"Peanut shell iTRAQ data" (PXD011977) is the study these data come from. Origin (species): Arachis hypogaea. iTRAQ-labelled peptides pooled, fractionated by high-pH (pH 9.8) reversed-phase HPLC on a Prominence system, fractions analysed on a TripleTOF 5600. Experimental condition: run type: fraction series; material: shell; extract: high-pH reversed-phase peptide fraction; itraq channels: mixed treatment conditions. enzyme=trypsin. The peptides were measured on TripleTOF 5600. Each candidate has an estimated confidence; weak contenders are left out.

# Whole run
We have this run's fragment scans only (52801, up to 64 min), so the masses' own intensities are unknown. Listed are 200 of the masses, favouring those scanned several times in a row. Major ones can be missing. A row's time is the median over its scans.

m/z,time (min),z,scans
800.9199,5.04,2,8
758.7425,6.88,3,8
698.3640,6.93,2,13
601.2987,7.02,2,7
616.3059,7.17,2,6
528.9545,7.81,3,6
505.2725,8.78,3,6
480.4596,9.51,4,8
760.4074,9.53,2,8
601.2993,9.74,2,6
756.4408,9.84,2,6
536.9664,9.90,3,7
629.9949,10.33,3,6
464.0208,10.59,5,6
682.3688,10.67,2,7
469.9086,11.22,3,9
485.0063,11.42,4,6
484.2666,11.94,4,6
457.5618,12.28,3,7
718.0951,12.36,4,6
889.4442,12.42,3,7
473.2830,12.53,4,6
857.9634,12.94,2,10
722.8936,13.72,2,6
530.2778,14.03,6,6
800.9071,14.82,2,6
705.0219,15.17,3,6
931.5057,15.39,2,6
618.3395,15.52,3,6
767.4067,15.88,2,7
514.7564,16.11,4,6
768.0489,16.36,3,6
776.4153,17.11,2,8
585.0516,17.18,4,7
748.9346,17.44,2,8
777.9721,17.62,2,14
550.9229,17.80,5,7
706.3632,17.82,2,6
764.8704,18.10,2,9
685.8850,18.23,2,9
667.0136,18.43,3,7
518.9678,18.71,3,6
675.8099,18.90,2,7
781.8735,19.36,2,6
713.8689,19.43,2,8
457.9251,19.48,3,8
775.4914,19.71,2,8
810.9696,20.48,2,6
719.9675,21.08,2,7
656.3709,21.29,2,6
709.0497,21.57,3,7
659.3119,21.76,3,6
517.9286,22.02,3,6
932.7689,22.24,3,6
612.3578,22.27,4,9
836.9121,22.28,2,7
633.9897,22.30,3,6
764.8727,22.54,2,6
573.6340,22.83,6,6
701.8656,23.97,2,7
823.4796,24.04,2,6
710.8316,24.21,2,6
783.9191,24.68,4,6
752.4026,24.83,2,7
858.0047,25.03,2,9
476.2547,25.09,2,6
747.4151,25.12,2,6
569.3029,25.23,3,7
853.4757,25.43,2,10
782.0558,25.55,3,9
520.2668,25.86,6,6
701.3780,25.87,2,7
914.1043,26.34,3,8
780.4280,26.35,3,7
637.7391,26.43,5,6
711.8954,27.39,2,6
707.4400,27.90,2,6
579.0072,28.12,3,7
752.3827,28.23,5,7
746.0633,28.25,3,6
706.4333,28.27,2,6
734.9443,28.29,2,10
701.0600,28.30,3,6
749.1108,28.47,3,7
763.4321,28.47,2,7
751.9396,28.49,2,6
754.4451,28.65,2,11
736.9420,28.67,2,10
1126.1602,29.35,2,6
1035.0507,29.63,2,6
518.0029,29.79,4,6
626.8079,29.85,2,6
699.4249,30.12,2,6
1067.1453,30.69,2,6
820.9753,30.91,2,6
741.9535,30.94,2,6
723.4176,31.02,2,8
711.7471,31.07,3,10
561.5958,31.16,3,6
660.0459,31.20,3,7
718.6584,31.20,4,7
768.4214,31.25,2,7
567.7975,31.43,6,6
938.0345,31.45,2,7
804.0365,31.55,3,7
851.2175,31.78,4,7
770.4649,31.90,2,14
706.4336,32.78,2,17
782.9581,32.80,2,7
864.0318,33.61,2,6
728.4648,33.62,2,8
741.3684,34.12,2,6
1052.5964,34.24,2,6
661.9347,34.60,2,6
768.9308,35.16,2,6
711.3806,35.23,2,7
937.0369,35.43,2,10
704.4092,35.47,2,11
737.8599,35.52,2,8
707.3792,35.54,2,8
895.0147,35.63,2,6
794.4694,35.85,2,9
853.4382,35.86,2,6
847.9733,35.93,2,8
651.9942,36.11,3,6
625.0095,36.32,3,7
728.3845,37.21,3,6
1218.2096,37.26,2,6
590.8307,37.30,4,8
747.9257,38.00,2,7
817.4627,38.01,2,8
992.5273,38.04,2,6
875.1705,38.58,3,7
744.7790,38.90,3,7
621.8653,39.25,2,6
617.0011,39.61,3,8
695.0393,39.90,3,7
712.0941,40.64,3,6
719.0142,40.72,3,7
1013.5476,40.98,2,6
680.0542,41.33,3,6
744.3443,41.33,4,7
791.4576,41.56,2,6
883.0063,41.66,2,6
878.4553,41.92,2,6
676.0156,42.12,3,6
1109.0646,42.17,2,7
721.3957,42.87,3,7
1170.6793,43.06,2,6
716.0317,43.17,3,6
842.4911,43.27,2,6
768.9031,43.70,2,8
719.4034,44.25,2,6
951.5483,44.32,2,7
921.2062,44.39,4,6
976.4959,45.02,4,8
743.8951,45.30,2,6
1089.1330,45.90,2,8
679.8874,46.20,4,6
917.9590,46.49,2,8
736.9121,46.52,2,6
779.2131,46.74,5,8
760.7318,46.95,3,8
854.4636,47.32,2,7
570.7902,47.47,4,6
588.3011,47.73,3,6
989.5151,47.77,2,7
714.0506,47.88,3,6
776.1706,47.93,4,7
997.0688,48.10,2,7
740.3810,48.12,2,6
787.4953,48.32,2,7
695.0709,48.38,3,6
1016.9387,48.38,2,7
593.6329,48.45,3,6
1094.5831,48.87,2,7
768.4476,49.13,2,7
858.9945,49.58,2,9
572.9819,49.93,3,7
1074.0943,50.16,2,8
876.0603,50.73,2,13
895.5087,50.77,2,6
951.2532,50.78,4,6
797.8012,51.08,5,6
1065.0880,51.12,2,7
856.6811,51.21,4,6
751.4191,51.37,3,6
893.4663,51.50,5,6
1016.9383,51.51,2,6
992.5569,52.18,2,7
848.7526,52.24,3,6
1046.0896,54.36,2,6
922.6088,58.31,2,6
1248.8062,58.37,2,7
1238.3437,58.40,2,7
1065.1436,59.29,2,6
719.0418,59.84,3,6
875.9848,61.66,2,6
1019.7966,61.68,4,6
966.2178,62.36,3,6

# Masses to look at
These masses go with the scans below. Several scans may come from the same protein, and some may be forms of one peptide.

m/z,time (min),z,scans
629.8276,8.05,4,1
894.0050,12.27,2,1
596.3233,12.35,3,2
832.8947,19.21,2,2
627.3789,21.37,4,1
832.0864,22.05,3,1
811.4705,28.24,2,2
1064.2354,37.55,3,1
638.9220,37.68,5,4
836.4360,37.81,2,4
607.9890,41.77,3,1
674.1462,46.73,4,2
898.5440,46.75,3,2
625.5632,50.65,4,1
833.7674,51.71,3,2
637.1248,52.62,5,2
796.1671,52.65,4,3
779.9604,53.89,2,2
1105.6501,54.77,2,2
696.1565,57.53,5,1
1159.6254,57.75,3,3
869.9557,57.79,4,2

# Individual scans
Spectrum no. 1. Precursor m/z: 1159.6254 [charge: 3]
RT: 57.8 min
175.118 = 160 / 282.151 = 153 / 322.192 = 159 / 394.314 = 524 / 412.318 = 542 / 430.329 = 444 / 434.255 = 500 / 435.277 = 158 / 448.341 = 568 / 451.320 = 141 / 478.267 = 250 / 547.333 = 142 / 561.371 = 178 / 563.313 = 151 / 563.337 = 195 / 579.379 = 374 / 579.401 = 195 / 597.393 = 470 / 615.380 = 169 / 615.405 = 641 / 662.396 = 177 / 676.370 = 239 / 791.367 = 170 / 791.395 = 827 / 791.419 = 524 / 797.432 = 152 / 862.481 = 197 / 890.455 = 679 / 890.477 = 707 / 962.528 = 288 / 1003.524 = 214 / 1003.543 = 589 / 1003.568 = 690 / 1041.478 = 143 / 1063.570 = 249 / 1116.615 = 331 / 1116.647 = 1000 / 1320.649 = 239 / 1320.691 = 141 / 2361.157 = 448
Peak annotations:
175.118  y1
322.192  y2
434.255  b1
435.277  y3
478.267  internal PPSPV
547.333  b2
563.337  y4
662.396  y5
676.370  b3
791.419  b4
862.481  a5
890.477  b5
962.528  y7
1003.568  b6
1063.570  y8
1116.647  b7
1320.649  y10
2361.157  y20
Likeliest peptide: [iTRAQ8plex]-ELEDVIIPPSPVTFAEDQETWNVQLFR (99%)

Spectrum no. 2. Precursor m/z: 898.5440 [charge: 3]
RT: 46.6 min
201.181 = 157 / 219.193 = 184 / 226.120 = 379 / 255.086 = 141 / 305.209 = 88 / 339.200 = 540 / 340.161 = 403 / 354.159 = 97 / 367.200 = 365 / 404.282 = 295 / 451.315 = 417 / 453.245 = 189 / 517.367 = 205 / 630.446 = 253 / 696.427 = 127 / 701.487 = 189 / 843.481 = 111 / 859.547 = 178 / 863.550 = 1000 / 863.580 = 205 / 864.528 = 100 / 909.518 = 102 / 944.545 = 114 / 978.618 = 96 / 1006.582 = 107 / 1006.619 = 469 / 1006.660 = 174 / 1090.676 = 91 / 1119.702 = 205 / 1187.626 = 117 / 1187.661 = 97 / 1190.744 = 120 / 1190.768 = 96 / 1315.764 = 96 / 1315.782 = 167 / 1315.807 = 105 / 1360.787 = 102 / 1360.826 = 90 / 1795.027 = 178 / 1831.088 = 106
Peak annotations:
226.120  internal PQ
340.161  internal PQN
404.282  b1
451.315  y1
453.245  internal PQNI
517.367  b2
630.446  b3
701.487  b4
859.547  b6
863.550  y5
909.518  y14-NH3++
1006.619  b7
1090.676  y7
1119.702  b8
1190.744  b9
1315.782  y9
1360.826  b11-H2O
1831.088  b15
Likeliest peptide: [iTRAQ8plex]-VIIATGFIASTPQNIPTTLK[iTRAQ8plex] (99%)

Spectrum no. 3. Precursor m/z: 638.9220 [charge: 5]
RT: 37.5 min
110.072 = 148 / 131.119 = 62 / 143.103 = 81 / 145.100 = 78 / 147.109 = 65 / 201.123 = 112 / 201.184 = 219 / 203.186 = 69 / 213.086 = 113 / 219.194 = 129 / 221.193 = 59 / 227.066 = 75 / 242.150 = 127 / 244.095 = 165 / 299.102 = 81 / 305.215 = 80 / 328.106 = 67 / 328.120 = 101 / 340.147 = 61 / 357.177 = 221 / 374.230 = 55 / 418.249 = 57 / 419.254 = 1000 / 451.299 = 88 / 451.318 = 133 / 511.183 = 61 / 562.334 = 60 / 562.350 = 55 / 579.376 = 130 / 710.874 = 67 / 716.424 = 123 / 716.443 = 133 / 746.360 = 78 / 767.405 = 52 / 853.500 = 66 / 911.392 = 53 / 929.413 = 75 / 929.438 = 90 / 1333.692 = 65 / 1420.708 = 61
Peak annotations:
110.072  imm H
201.123  internal SI
213.086  internal PD
242.150  internal IQ
244.095  internal QD
305.215  tag ion
357.177  internal IQD
419.254  b1
451.318  y1
562.350  y2-NH3
579.376  y2
710.874  y9++
716.443  y3
746.360  b4
767.405  y10++
853.500  y4
929.438  b7-H2O
1333.692  y8
1420.708  y9
Likeliest peptide: [iTRAQ8plex]-NPDDGGSIIQDLQISTMFTHHQK[iTRAQ8plex] (90%)

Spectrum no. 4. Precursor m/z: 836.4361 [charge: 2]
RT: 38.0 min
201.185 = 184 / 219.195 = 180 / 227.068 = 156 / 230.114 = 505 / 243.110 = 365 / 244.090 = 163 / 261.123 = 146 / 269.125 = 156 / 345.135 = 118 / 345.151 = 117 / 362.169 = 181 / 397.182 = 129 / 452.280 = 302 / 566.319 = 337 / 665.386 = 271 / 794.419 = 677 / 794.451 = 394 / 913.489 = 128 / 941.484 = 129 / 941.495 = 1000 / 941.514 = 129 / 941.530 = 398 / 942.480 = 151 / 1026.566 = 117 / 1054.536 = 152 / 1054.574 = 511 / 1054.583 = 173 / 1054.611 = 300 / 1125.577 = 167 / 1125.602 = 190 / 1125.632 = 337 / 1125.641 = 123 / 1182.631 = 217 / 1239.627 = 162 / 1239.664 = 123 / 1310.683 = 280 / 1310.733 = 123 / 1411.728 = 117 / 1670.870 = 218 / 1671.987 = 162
Peak annotations:
230.114  internal GAT
243.110  y2-H2O
244.090  y2-NH3
261.123  y2
345.135  y3-NH3
362.169  y3
452.280  b1
566.319  b2
665.386  b3
794.419  b4
941.495  b5
1054.583  b6
1125.632  b7
1182.631  b8
1239.664  b9
1310.683  b10
1411.728  b11
Likeliest peptide: [iTRAQ8plex]-FNVEFIAGGATQN (99%)

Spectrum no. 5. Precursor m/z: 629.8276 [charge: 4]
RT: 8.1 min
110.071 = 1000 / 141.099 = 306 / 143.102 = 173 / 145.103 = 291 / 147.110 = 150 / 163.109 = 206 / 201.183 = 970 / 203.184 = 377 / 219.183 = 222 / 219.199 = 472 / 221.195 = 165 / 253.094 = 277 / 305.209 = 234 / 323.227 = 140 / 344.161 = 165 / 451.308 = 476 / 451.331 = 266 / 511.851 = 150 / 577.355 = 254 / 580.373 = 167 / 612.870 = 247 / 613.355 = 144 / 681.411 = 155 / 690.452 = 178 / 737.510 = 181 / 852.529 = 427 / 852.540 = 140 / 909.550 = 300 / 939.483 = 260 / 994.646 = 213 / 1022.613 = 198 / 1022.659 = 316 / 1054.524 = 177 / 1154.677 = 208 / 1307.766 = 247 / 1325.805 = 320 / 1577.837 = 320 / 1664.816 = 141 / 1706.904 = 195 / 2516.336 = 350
Peak annotations:
110.071  imm H
577.355  b5++
612.870  b6++
681.411  y3
737.510  b1
852.540  b2
909.550  b3
939.483  y5
1022.659  b4
1054.524  y6
1307.766  b7-H2O
1577.837  b9
1664.816  y12
1706.904  b10
2516.336  p
Likeliest peptide: [iTRAQ8plex]-K[iTRAQ8plex]DGLMATHDEETEK[iTRAQ8plex] (99%)

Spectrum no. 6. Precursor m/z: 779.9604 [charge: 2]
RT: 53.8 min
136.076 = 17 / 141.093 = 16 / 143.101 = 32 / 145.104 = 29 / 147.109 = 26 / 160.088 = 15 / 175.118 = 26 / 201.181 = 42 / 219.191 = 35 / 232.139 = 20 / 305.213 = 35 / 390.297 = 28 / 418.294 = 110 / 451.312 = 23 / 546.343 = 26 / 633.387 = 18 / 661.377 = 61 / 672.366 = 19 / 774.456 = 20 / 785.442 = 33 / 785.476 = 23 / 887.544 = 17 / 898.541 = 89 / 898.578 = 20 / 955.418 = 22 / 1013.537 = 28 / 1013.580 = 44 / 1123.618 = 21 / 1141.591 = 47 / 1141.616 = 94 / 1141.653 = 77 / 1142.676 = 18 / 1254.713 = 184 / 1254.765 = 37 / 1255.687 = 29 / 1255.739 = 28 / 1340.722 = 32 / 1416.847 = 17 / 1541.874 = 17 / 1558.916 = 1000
Peak annotations:
175.118  y1
232.139  y2
305.213  tag ion
390.297  a1
418.294  b1
546.343  b2
633.387  a3
661.377  b3
672.366  y6
774.456  b4
887.544  b5
898.541  y8
1013.580  y9
1123.618  y10-H2O
1141.616  y10
1558.916  p
Likeliest peptide: [iTRAQ8plex]-IQDILNNIVGR (99%)

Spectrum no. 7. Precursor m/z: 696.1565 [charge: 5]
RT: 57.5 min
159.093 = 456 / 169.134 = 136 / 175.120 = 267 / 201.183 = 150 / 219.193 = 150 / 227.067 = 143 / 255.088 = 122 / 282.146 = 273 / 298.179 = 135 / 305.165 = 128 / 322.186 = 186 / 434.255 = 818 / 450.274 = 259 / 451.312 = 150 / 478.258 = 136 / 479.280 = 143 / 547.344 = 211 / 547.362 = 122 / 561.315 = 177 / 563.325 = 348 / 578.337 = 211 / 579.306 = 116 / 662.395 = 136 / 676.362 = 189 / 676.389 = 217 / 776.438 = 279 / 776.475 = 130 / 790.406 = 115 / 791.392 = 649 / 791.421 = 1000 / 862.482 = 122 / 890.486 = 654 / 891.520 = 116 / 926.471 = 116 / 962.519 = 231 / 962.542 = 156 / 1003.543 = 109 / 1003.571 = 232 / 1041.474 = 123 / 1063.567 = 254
The same neutral mass as scan 1, at another charge and at about the same time. Shared peaks include that scan's b5, b6, y1, y2, y4, y5, y7 and y8.
Peak annotations:
159.093  imm W
175.120  y1
282.146  internal PPS
305.165  y2-NH3
322.186  y2
434.255  b1
547.344  b2
563.325  y4
662.395  y5
676.389  b3
776.438  y6
791.421  b4
862.482  a5
890.486  b5
962.519  y7
1003.571  b6
1063.567  y8
Likeliest peptide: [iTRAQ8plex]-ELEDVIIPPSPVTFAEDQETWNVQLFR (99%)

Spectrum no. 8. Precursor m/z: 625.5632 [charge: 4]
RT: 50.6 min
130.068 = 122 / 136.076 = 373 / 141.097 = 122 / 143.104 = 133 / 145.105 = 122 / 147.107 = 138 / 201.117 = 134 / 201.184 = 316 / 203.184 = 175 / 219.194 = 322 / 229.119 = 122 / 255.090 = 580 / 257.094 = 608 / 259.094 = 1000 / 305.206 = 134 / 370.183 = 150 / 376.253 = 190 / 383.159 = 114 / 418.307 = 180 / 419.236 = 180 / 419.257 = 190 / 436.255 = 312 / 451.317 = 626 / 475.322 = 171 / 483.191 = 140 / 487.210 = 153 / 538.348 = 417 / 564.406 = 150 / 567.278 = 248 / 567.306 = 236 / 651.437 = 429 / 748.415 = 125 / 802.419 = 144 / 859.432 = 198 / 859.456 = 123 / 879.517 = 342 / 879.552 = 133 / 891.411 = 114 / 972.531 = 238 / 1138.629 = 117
Peak annotations:
136.076  imm Y
436.255  b1
802.419  y7
859.432  y8
972.531  y9
Likeliest peptide: [iTRAQ8plex]-MMIVDDEYIIIGSANINQR (60%)

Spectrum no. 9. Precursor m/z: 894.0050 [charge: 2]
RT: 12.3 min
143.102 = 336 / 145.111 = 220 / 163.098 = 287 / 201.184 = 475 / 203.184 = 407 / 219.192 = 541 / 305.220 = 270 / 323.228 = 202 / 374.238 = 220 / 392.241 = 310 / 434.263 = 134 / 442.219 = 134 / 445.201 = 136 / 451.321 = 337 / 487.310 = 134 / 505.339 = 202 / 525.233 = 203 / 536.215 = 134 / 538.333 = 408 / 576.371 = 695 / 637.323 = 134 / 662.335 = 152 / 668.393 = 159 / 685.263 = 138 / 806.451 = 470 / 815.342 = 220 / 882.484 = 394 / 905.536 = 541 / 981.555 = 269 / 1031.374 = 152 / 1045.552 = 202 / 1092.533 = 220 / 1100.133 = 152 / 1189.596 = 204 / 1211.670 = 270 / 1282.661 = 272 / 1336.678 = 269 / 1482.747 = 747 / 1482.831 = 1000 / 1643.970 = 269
Peak annotations:
392.241  b1
451.321  y1
487.310  b2-H2O
576.371  b3
806.451  b5
882.484  y5
905.536  b6
981.555  y6
1282.661  y9
1336.678  b10
Likeliest peptide: [iTRAQ8plex]-SIATEVQSESK[iTRAQ8plex] (99%)

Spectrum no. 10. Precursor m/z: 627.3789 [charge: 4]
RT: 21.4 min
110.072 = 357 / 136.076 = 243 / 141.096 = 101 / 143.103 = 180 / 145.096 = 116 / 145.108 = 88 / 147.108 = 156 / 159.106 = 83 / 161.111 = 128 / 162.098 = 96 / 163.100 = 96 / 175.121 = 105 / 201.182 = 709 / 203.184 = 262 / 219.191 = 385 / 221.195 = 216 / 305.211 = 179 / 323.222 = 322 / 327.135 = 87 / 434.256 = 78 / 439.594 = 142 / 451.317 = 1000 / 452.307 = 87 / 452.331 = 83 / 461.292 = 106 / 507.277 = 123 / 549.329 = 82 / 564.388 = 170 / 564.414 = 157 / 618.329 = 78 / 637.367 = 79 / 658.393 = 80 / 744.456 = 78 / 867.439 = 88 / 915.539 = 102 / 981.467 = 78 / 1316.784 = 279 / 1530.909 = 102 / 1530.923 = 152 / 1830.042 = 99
Peak annotations:
305.211  tag ion
439.594  b7+++
451.317  y1
564.414  y2
915.539  b12++
1316.784  b7
1530.923  b9
1830.042  b12
Likeliest peptide: [iTRAQ8plex]-RPK[iTRAQ8plex]PGGDLTIGELLK[iTRAQ8plex] (90%)

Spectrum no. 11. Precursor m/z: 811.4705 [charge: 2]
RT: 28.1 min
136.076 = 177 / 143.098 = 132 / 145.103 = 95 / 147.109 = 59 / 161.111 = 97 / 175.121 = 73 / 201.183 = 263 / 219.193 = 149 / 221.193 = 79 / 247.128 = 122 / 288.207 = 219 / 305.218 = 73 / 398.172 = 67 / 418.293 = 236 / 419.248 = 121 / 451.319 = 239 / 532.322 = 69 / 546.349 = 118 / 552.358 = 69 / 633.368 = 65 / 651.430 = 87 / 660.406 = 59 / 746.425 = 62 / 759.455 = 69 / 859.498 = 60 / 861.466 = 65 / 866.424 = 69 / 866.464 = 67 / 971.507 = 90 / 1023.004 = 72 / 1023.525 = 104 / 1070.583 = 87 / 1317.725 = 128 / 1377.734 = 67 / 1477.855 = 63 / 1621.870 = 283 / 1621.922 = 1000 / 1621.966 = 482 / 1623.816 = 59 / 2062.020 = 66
Peak annotations:
136.076  imm Y
418.293  b1
451.319  y1
546.349  b2
552.358  y2
651.430  y3
971.507  b5
1070.583  b6
1621.922  p
Likeliest peptide: [iTRAQ8plex]-LQYFDVTK[iTRAQ8plex] (99%)

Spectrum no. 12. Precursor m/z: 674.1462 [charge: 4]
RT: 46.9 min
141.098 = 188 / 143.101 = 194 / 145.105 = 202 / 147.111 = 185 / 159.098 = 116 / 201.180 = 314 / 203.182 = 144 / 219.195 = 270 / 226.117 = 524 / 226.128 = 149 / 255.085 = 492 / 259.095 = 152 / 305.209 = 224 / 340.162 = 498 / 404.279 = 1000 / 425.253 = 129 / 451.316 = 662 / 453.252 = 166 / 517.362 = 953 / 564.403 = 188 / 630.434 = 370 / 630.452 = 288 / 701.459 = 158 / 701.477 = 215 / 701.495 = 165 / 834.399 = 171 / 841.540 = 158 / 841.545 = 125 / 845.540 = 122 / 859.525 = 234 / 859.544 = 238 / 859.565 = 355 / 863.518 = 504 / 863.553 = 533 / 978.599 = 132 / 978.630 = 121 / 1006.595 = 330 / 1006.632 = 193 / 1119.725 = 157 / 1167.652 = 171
Same neutral mass as scan 2, in a different charge state and at about the same time. The peaks in common include that scan's b2, b3, b4, b6, b7, b8, y1 and y5.
Peak annotations:
340.162  internal PQN
404.279  b1
451.316  y1
517.362  b2
564.403  y2
630.452  b3
701.495  b4
841.545  b6-H2O
845.540  y5-H2O
859.565  b6
863.553  y5
978.630  a7
1006.632  b7
1119.725  b8
Likeliest peptide: [iTRAQ8plex]-VIIATGFIASTPQNIPTTLK[iTRAQ8plex] (99%)

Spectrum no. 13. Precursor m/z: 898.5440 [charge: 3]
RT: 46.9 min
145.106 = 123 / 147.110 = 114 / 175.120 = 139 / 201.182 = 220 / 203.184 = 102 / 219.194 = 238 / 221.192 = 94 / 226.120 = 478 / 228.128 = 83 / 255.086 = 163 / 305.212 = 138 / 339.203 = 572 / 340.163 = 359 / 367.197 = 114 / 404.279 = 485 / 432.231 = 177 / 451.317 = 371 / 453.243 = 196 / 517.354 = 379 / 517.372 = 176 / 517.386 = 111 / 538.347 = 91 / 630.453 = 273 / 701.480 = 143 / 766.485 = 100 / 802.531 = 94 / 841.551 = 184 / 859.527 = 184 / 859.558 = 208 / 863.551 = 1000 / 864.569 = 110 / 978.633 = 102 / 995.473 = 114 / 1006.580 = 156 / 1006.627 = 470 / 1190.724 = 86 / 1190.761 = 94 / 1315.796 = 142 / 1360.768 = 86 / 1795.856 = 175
The same precursor as scan 2 and at about the same time. Recurring here: that scan's b3, b4, b6, b7, b9, y1, y5 and y9.
Peak annotations:
226.120  internal PQ
305.212  tag ion
340.163  internal PQN
404.279  b1
451.317  y1
453.243  internal PQNI
517.372  b2
630.453  b3
701.480  b4
766.485  y4
802.531  b5
841.551  b6-H2O
859.558  b6
863.551  y5
978.633  a7
1006.627  b7
1190.761  b9
1315.796  y9
Likeliest peptide: [iTRAQ8plex]-VIIATGFIASTPQNIPTTLK[iTRAQ8plex] (99%)

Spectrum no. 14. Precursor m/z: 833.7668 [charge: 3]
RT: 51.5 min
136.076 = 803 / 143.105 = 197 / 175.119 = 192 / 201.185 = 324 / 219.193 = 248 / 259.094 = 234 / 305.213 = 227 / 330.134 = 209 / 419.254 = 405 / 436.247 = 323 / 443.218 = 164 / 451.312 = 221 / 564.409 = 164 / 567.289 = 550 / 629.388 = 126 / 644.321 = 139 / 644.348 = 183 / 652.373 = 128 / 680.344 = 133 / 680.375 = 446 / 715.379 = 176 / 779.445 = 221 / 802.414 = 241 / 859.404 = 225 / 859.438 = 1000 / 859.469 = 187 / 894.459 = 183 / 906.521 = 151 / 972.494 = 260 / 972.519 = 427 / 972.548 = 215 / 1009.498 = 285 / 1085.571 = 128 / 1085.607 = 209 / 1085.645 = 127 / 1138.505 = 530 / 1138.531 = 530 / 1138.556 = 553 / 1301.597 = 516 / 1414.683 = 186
Peak annotations:
136.076  imm Y
175.119  y1
305.213  tag ion
436.247  b1
567.289  b2
644.348  y5
652.373  a3
680.375  b3
715.379  y6
779.445  b4
802.414  y7
859.438  y8
894.459  b5
972.519  y9
1009.498  b6
1085.607  y10
1138.531  b7
1301.597  b8
1414.683  b9
Likeliest peptide: [iTRAQ8plex]-MMIVDDEYIIIGSANINQR (99%)

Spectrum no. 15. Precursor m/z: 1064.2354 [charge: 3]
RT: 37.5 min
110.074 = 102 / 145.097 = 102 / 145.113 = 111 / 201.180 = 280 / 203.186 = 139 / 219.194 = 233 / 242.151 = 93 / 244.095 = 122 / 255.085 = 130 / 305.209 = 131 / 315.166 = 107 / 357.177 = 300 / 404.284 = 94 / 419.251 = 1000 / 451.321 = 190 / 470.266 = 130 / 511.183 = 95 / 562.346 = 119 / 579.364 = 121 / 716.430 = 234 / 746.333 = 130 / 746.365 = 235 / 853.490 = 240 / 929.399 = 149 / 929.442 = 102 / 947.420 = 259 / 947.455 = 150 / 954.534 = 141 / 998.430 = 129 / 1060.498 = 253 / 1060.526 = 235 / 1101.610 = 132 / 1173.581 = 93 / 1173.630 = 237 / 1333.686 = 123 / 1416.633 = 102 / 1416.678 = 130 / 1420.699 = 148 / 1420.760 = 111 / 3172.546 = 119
Same neutral mass as scan 3, at another charge and at about the same time. The peaks in common include scan 3's b1, b4, y1, y2, y3, y4, y8 and y9.
Peak annotations:
305.209  tag ion
315.166  internal GGSI
357.177  internal IQD
419.251  b1
451.321  y1
562.346  y2-NH3
579.364  y2
716.430  y3
746.365  b4
853.490  y4
947.420  b7
954.534  y5
1060.526  b8
1101.610  y6
1173.581  b9
1333.686  y8
1416.678  b11
1420.699  y9
Likeliest peptide: [iTRAQ8plex]-NPDDGGSIIQDLQISTMFTHHQK[iTRAQ8plex] (99%)

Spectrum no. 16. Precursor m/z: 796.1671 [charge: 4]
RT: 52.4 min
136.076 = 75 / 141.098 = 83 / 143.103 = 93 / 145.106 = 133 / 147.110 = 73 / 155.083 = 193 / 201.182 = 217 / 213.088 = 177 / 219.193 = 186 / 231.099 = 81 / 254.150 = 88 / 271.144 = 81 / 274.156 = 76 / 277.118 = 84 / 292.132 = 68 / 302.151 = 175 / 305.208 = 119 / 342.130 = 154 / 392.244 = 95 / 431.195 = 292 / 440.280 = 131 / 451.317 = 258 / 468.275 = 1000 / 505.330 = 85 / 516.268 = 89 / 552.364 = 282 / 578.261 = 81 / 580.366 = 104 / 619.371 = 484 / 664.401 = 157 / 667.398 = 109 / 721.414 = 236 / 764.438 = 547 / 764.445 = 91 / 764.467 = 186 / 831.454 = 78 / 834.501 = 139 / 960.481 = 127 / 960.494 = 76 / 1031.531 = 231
Peak annotations:
136.076  imm Y
254.150  internal PVG
302.151  internal PGF
431.195  internal PGFE
440.280  a1
451.317  y1
468.275  b1
552.364  y2
578.261  internal PGFEF
664.401  b3
667.398  y3
721.414  b4
764.445  y4
834.501  b5
Likeliest peptide: [iTRAQ8plex]-YPVGISGDGTVTELPGFEFFPDTK[iTRAQ8plex] (90%)
Apparently also in the isolation window: [iTRAQ8plex]-SINPDEAVAYGAAVQAAILSGEGDEK[iTRAQ8plex] [z=4] - b2 505.330, b3 619.371, b5 831.454, b6 960.494, b7 1031.531

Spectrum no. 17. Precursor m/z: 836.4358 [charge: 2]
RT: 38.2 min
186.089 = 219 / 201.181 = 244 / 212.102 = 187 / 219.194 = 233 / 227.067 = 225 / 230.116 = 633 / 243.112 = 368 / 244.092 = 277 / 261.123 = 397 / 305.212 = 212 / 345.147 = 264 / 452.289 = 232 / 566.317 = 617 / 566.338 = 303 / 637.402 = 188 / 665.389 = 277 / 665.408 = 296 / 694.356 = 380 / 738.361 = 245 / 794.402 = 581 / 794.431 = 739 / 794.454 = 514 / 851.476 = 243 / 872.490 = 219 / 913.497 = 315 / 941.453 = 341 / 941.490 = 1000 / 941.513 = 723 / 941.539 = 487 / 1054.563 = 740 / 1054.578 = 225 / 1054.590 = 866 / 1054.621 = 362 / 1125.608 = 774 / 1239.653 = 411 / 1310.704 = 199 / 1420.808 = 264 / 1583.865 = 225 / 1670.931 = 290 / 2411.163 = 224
Same precursor as scan 4 and at about the same time. The peaks in common include scan 4's b3, b4, b5, b6, b7, b9, b10 and y2.
Peak annotations:
244.092  y2-NH3
261.123  y2
305.212  tag ion
345.147  y3-NH3
452.289  b1
566.317  b2
637.402  a3
665.389  b3
794.431  b4
941.513  b5
1054.590  b6
1125.608  b7
1239.653  b9
1310.704  b10
Likeliest peptide: [iTRAQ8plex]-FNVEFIAGGATQN (99%)

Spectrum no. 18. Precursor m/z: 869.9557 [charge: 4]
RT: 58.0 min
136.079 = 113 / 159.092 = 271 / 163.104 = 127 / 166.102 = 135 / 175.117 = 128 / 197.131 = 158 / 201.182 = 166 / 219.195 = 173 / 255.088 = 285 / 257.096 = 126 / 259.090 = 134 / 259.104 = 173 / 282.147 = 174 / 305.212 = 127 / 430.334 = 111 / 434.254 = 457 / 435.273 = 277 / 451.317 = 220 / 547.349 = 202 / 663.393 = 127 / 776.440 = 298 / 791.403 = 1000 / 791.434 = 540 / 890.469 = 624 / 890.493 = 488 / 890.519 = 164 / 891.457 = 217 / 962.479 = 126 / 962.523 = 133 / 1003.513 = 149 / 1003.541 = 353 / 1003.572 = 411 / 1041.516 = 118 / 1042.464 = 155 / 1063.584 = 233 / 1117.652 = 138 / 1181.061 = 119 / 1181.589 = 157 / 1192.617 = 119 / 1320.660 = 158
Same neutral mass as scan 7, in a different charge state and at about the same time. The peaks in common include scan 7's b2, b4, b5, b6, y1, y6, y7 and y8.
Peak annotations:
159.092  imm W
175.117  y1
282.147  internal PPS
305.212  tag ion
434.254  b1
435.273  y3
547.349  b2
776.440  y6
791.403  b4
890.469  b5
962.523  y7
1003.572  b6
1063.584  y8
1181.061  y20++
1192.617  y9
1320.660  y10
Likeliest peptide: [iTRAQ8plex]-ELEDVIIPPSPVTFAEDQETWNVQLFR (99%)

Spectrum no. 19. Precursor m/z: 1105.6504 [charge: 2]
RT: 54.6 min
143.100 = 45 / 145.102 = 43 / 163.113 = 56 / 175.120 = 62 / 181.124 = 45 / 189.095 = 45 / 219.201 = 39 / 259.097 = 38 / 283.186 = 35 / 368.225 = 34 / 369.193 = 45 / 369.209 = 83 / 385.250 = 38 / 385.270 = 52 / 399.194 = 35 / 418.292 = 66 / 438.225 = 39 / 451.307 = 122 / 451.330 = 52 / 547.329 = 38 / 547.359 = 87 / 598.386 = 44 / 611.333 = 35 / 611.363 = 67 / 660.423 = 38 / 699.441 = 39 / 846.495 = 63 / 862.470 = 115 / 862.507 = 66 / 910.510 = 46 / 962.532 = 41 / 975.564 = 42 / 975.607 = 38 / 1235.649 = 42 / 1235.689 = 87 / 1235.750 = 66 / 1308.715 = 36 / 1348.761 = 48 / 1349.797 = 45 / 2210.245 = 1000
Peak annotations:
175.120  y1
368.225  y3-NH3
385.250  y3
418.292  b1
547.329  b2
611.363  y5
660.423  b3
862.470  b5
910.510  y8
975.564  b6
1235.689  y11
1348.761  y12
2210.245  p
Likeliest peptide: [iTRAQ8plex]-LELSDIPVESLVPEPLR (99%)

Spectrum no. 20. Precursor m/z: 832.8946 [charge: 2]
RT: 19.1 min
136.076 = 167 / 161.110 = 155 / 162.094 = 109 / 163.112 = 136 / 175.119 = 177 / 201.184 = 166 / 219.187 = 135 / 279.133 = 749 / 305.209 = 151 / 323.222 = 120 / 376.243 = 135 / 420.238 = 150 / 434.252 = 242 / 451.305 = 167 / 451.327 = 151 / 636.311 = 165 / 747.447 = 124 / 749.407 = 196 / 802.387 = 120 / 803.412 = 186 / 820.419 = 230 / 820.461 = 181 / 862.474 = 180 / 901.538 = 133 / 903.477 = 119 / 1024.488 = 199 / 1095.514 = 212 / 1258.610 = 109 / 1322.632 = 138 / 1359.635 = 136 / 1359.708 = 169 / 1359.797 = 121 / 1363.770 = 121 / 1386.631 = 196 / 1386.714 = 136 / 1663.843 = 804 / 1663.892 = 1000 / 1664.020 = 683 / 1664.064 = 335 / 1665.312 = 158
Peak annotations:
136.076  imm Y
279.133  y2
305.209  tag ion
420.238  b1
636.311  b3
749.407  b4
1024.488  b7
1095.514  b8
1258.610  b9
1386.631  b10
Likeliest peptide: [iTRAQ8plex]-DSEIAM[Oxidation]GAYQPY (99%)

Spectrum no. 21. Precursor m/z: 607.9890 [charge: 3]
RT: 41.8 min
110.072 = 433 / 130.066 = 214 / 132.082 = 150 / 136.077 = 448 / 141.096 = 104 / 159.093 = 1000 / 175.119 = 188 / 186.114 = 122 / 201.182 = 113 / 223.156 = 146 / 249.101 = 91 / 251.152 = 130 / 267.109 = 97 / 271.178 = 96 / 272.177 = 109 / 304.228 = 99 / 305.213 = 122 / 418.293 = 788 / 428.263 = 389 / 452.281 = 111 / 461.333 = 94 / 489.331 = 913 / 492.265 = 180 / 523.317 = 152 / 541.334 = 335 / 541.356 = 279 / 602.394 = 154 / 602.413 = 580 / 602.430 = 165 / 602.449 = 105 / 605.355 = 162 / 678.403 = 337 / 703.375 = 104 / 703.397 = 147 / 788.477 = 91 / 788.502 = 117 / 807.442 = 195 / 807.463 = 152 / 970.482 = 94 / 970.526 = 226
Peak annotations:
110.072  imm H
136.077  imm Y
159.093  imm W
175.119  y1
223.156  internal HL-CO
251.152  internal HL
267.109  internal EH
271.178  y2-NH3
305.213  tag ion
418.293  b1
428.263  y4-CH4SO
461.333  a2
489.331  b2
492.265  y4
602.413  b3
605.355  y5
678.403  y6-CH4SO
788.502  b4
807.442  y7-CH4SO
Likeliest peptide: [iTRAQ8plex]-LALWYEHLGM[Oxidation]IR (99%)

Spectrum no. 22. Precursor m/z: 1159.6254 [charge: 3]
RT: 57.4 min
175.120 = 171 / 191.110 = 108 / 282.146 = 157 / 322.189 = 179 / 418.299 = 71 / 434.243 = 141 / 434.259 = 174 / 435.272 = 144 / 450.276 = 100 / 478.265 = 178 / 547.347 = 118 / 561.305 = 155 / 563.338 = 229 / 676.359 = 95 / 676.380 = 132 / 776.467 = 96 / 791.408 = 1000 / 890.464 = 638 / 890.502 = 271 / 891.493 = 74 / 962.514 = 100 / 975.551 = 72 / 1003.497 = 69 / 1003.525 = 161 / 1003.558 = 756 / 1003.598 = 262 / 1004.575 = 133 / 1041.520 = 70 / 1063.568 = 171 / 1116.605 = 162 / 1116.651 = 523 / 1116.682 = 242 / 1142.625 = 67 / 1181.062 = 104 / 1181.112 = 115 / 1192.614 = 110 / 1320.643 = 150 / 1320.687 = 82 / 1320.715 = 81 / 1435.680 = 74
Same precursor as scan 1 and at about the same time. Recurring here: scan 1's b6, b7, y1, y2, y3, y4, y7 and y8.
Peak annotations:
175.120  y1
282.146  internal PPS
322.189  y2
434.259  b1
435.272  y3
478.265  internal PPSPV
547.347  b2
563.338  y4
676.380  b3
791.408  b4
890.464  b5
962.514  y7
1003.558  b6
1063.568  y8
1116.651  b7
1181.062  y20++
1192.614  y9
1320.687  y10
1435.680  y11
Likeliest peptide: [iTRAQ8plex]-ELEDVIIPPSPVTFAEDQETWNVQLFR (99%)

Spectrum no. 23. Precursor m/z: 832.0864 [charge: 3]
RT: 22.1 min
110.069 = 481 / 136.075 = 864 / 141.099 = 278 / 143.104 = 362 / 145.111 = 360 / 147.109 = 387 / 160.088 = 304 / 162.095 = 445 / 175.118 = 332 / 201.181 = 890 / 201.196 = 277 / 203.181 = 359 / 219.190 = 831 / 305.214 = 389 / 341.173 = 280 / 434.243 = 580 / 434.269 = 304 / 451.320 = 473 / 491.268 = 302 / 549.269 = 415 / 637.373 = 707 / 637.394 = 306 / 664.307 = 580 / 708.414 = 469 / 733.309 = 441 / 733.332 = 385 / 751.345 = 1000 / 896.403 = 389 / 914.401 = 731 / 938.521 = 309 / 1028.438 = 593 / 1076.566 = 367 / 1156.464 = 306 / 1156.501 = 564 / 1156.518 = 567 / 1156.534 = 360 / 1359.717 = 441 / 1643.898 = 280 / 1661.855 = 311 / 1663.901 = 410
Peak annotations:
136.075  imm Y
305.214  tag ion
451.320  y1
637.373  y3
664.307  b3
708.414  y4
733.332  b4-H2O
751.345  b4
896.403  b5-H2O
914.401  b5
938.521  y6
1028.438  b6
1156.501  b7
Likeliest peptide: [iTRAQ8plex]-EDDSYNQLLSSTEAGEK[iTRAQ8plex] (99%)

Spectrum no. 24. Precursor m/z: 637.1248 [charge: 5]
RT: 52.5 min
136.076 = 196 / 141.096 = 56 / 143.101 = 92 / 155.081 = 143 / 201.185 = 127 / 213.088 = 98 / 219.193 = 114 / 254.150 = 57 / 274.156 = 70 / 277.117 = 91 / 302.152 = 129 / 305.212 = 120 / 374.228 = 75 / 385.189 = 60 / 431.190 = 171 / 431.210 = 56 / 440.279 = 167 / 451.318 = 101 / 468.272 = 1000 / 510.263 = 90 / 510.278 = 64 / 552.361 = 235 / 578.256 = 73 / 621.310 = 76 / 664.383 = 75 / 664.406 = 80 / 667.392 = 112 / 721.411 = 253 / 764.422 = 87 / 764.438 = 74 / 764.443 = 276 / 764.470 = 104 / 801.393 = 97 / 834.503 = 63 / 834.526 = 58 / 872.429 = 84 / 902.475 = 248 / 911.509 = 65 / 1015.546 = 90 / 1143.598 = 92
The same neutral mass as scan 16, at another charge and at about the same time. Recurring here: that scan's b1, b3, b4, b5, y1, y2, y3 and y4.
Peak annotations:
136.076  imm Y
155.081  internal PG
213.088  internal PD
254.150  internal PVG
277.117  internal FE
305.212  tag ion
431.190  internal PGFE
431.210  internal TVTE
440.279  a1
451.318  y1
468.272  b1
552.361  y2
578.256  internal PGFEF
664.406  b3
667.392  y3
721.411  b4
764.443  y4
834.503  b5
911.509  y5
Likeliest peptide: [iTRAQ8plex]-YPVGISGDGTVTELPGFEFFPDTK[iTRAQ8plex] (90%)

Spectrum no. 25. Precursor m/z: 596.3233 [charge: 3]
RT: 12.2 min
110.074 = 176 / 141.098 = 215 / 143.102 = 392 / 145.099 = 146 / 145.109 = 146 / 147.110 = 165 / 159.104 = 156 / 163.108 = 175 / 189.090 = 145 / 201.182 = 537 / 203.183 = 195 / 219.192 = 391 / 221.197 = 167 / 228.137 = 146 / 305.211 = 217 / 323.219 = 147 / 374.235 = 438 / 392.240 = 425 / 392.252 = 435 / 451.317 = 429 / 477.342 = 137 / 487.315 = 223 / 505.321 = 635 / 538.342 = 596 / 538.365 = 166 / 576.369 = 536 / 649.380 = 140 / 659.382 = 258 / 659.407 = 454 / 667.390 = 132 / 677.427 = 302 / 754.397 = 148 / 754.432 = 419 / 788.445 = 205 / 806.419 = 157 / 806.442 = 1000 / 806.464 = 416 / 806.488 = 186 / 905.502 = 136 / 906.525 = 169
Same neutral mass as scan 9, at another charge and at about the same time. The peaks in common include scan 9's b1, b3, b5 and y1.
Peak annotations:
305.211  tag ion
392.240  b1
451.317  y1
477.342  a2
487.315  b2-H2O
505.321  b2
538.342  y2
576.369  b3
649.380  y3-H2O
659.407  b4-H2O
667.390  y3
677.427  b4
754.432  y4
788.445  b5-H2O
806.464  b5
Likeliest peptide: [iTRAQ8plex]-SIATEVQSESK[iTRAQ8plex] (99%)

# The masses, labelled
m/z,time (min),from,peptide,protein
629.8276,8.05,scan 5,[iTRAQ8plex]-K[iTRAQ8plex]DGLMATHDEETEK[iTRAQ8plex],plda2
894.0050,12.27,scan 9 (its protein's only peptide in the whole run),[iTRAQ8plex]-SIATEVQSESK[iTRAQ8plex],Coatomer subunit beta' (A0A445BQ71) (rests on one peptide)
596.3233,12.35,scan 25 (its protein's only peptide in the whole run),[iTRAQ8plex]-SIATEVQSESK[iTRAQ8plex],Coatomer subunit beta' (A0A445BQ71) (rests on one peptide)
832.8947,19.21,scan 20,[iTRAQ8plex]-DSEIAM[Oxidation]GAYQPY,plda2
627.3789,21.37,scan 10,[iTRAQ8plex]-RPK[iTRAQ8plex]PGGDLTIGELLK[iTRAQ8plex],plda2
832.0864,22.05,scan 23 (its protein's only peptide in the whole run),[iTRAQ8plex]-EDDSYNQLLSSTEAGEK[iTRAQ8plex],Uncharacterized protein (A0A444WUZ2) (rests on one peptide)
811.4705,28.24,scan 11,[iTRAQ8plex]-LQYFDVTK[iTRAQ8plex],plda2
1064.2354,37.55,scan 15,[iTRAQ8plex]-NPDDGGSIIQDLQISTMFTHHQK[iTRAQ8plex],plda2
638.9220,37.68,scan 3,[iTRAQ8plex]-NPDDGGSIIQDLQISTMFTHHQK[iTRAQ8plex],plda2
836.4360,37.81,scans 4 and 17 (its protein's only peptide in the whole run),[iTRAQ8plex]-FNVEFIAGGATQN,Adenosine kinase (A0A445E7D6) (rests on one peptide)
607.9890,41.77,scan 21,[iTRAQ8plex]-LALWYEHLGM[Oxidation]IR,plda2
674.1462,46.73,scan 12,[iTRAQ8plex]-VIIATGFIASTPQNIPTTLK[iTRAQ8plex],ACT domain-containing protein (A0A445AAT5)
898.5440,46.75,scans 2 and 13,[iTRAQ8plex]-VIIATGFIASTPQNIPTTLK[iTRAQ8plex],ACT domain-containing protein (A0A445AAT5)
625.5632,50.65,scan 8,[iTRAQ8plex]-MMIVDDEYIIIGSANINQR (uncertain),"plda2, if the peptide is right"
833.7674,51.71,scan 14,[iTRAQ8plex]-MMIVDDEYIIIGSANINQR,plda2
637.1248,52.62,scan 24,[iTRAQ8plex]-YPVGISGDGTVTELPGFEFFPDTK[iTRAQ8plex],plda2
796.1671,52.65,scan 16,[iTRAQ8plex]-YPVGISGDGTVTELPGFEFFPDTK[iTRAQ8plex],plda2
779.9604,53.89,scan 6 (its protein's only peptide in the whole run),[iTRAQ8plex]-IQDILNNIVGR,Glutaredoxin domain-containing protein (A0A445DXB7) (rests on one peptide)
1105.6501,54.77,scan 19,[iTRAQ8plex]-LELSDIPVESLVPEPLR,ACT domain-containing protein (A0A445AAT5)
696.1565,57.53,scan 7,[iTRAQ8plex]-ELEDVIIPPSPVTFAEDQETWNVQLFR,plda2
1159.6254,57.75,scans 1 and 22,[iTRAQ8plex]-ELEDVIIPPSPVTFAEDQETWNVQLFR,plda2
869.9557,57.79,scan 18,[iTRAQ8plex]-ELEDVIIPPSPVTFAEDQETWNVQLFR,plda2

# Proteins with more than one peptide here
- Scans 1, 3, 5, 7, 10, 11, 14, 15, 16, 18, 20, 21, 22 and 24: 9 peptides of Phospholipase D (plda2, Q2HWT8). These scans cover residues 144-151, 243-257, 282-295, 310-332, 439-465, 661-679, 686-697, 714-725 and 767-790 of its 807 residues. Scan 8 may belong here too.
- Scans 2, 12, 13 and 19: 2 peptides of ACT domain-containing protein (Ahy_B03g068763, A0A445AAT5). These scans cover residues 285-304 and 804-820 of its 932 residues.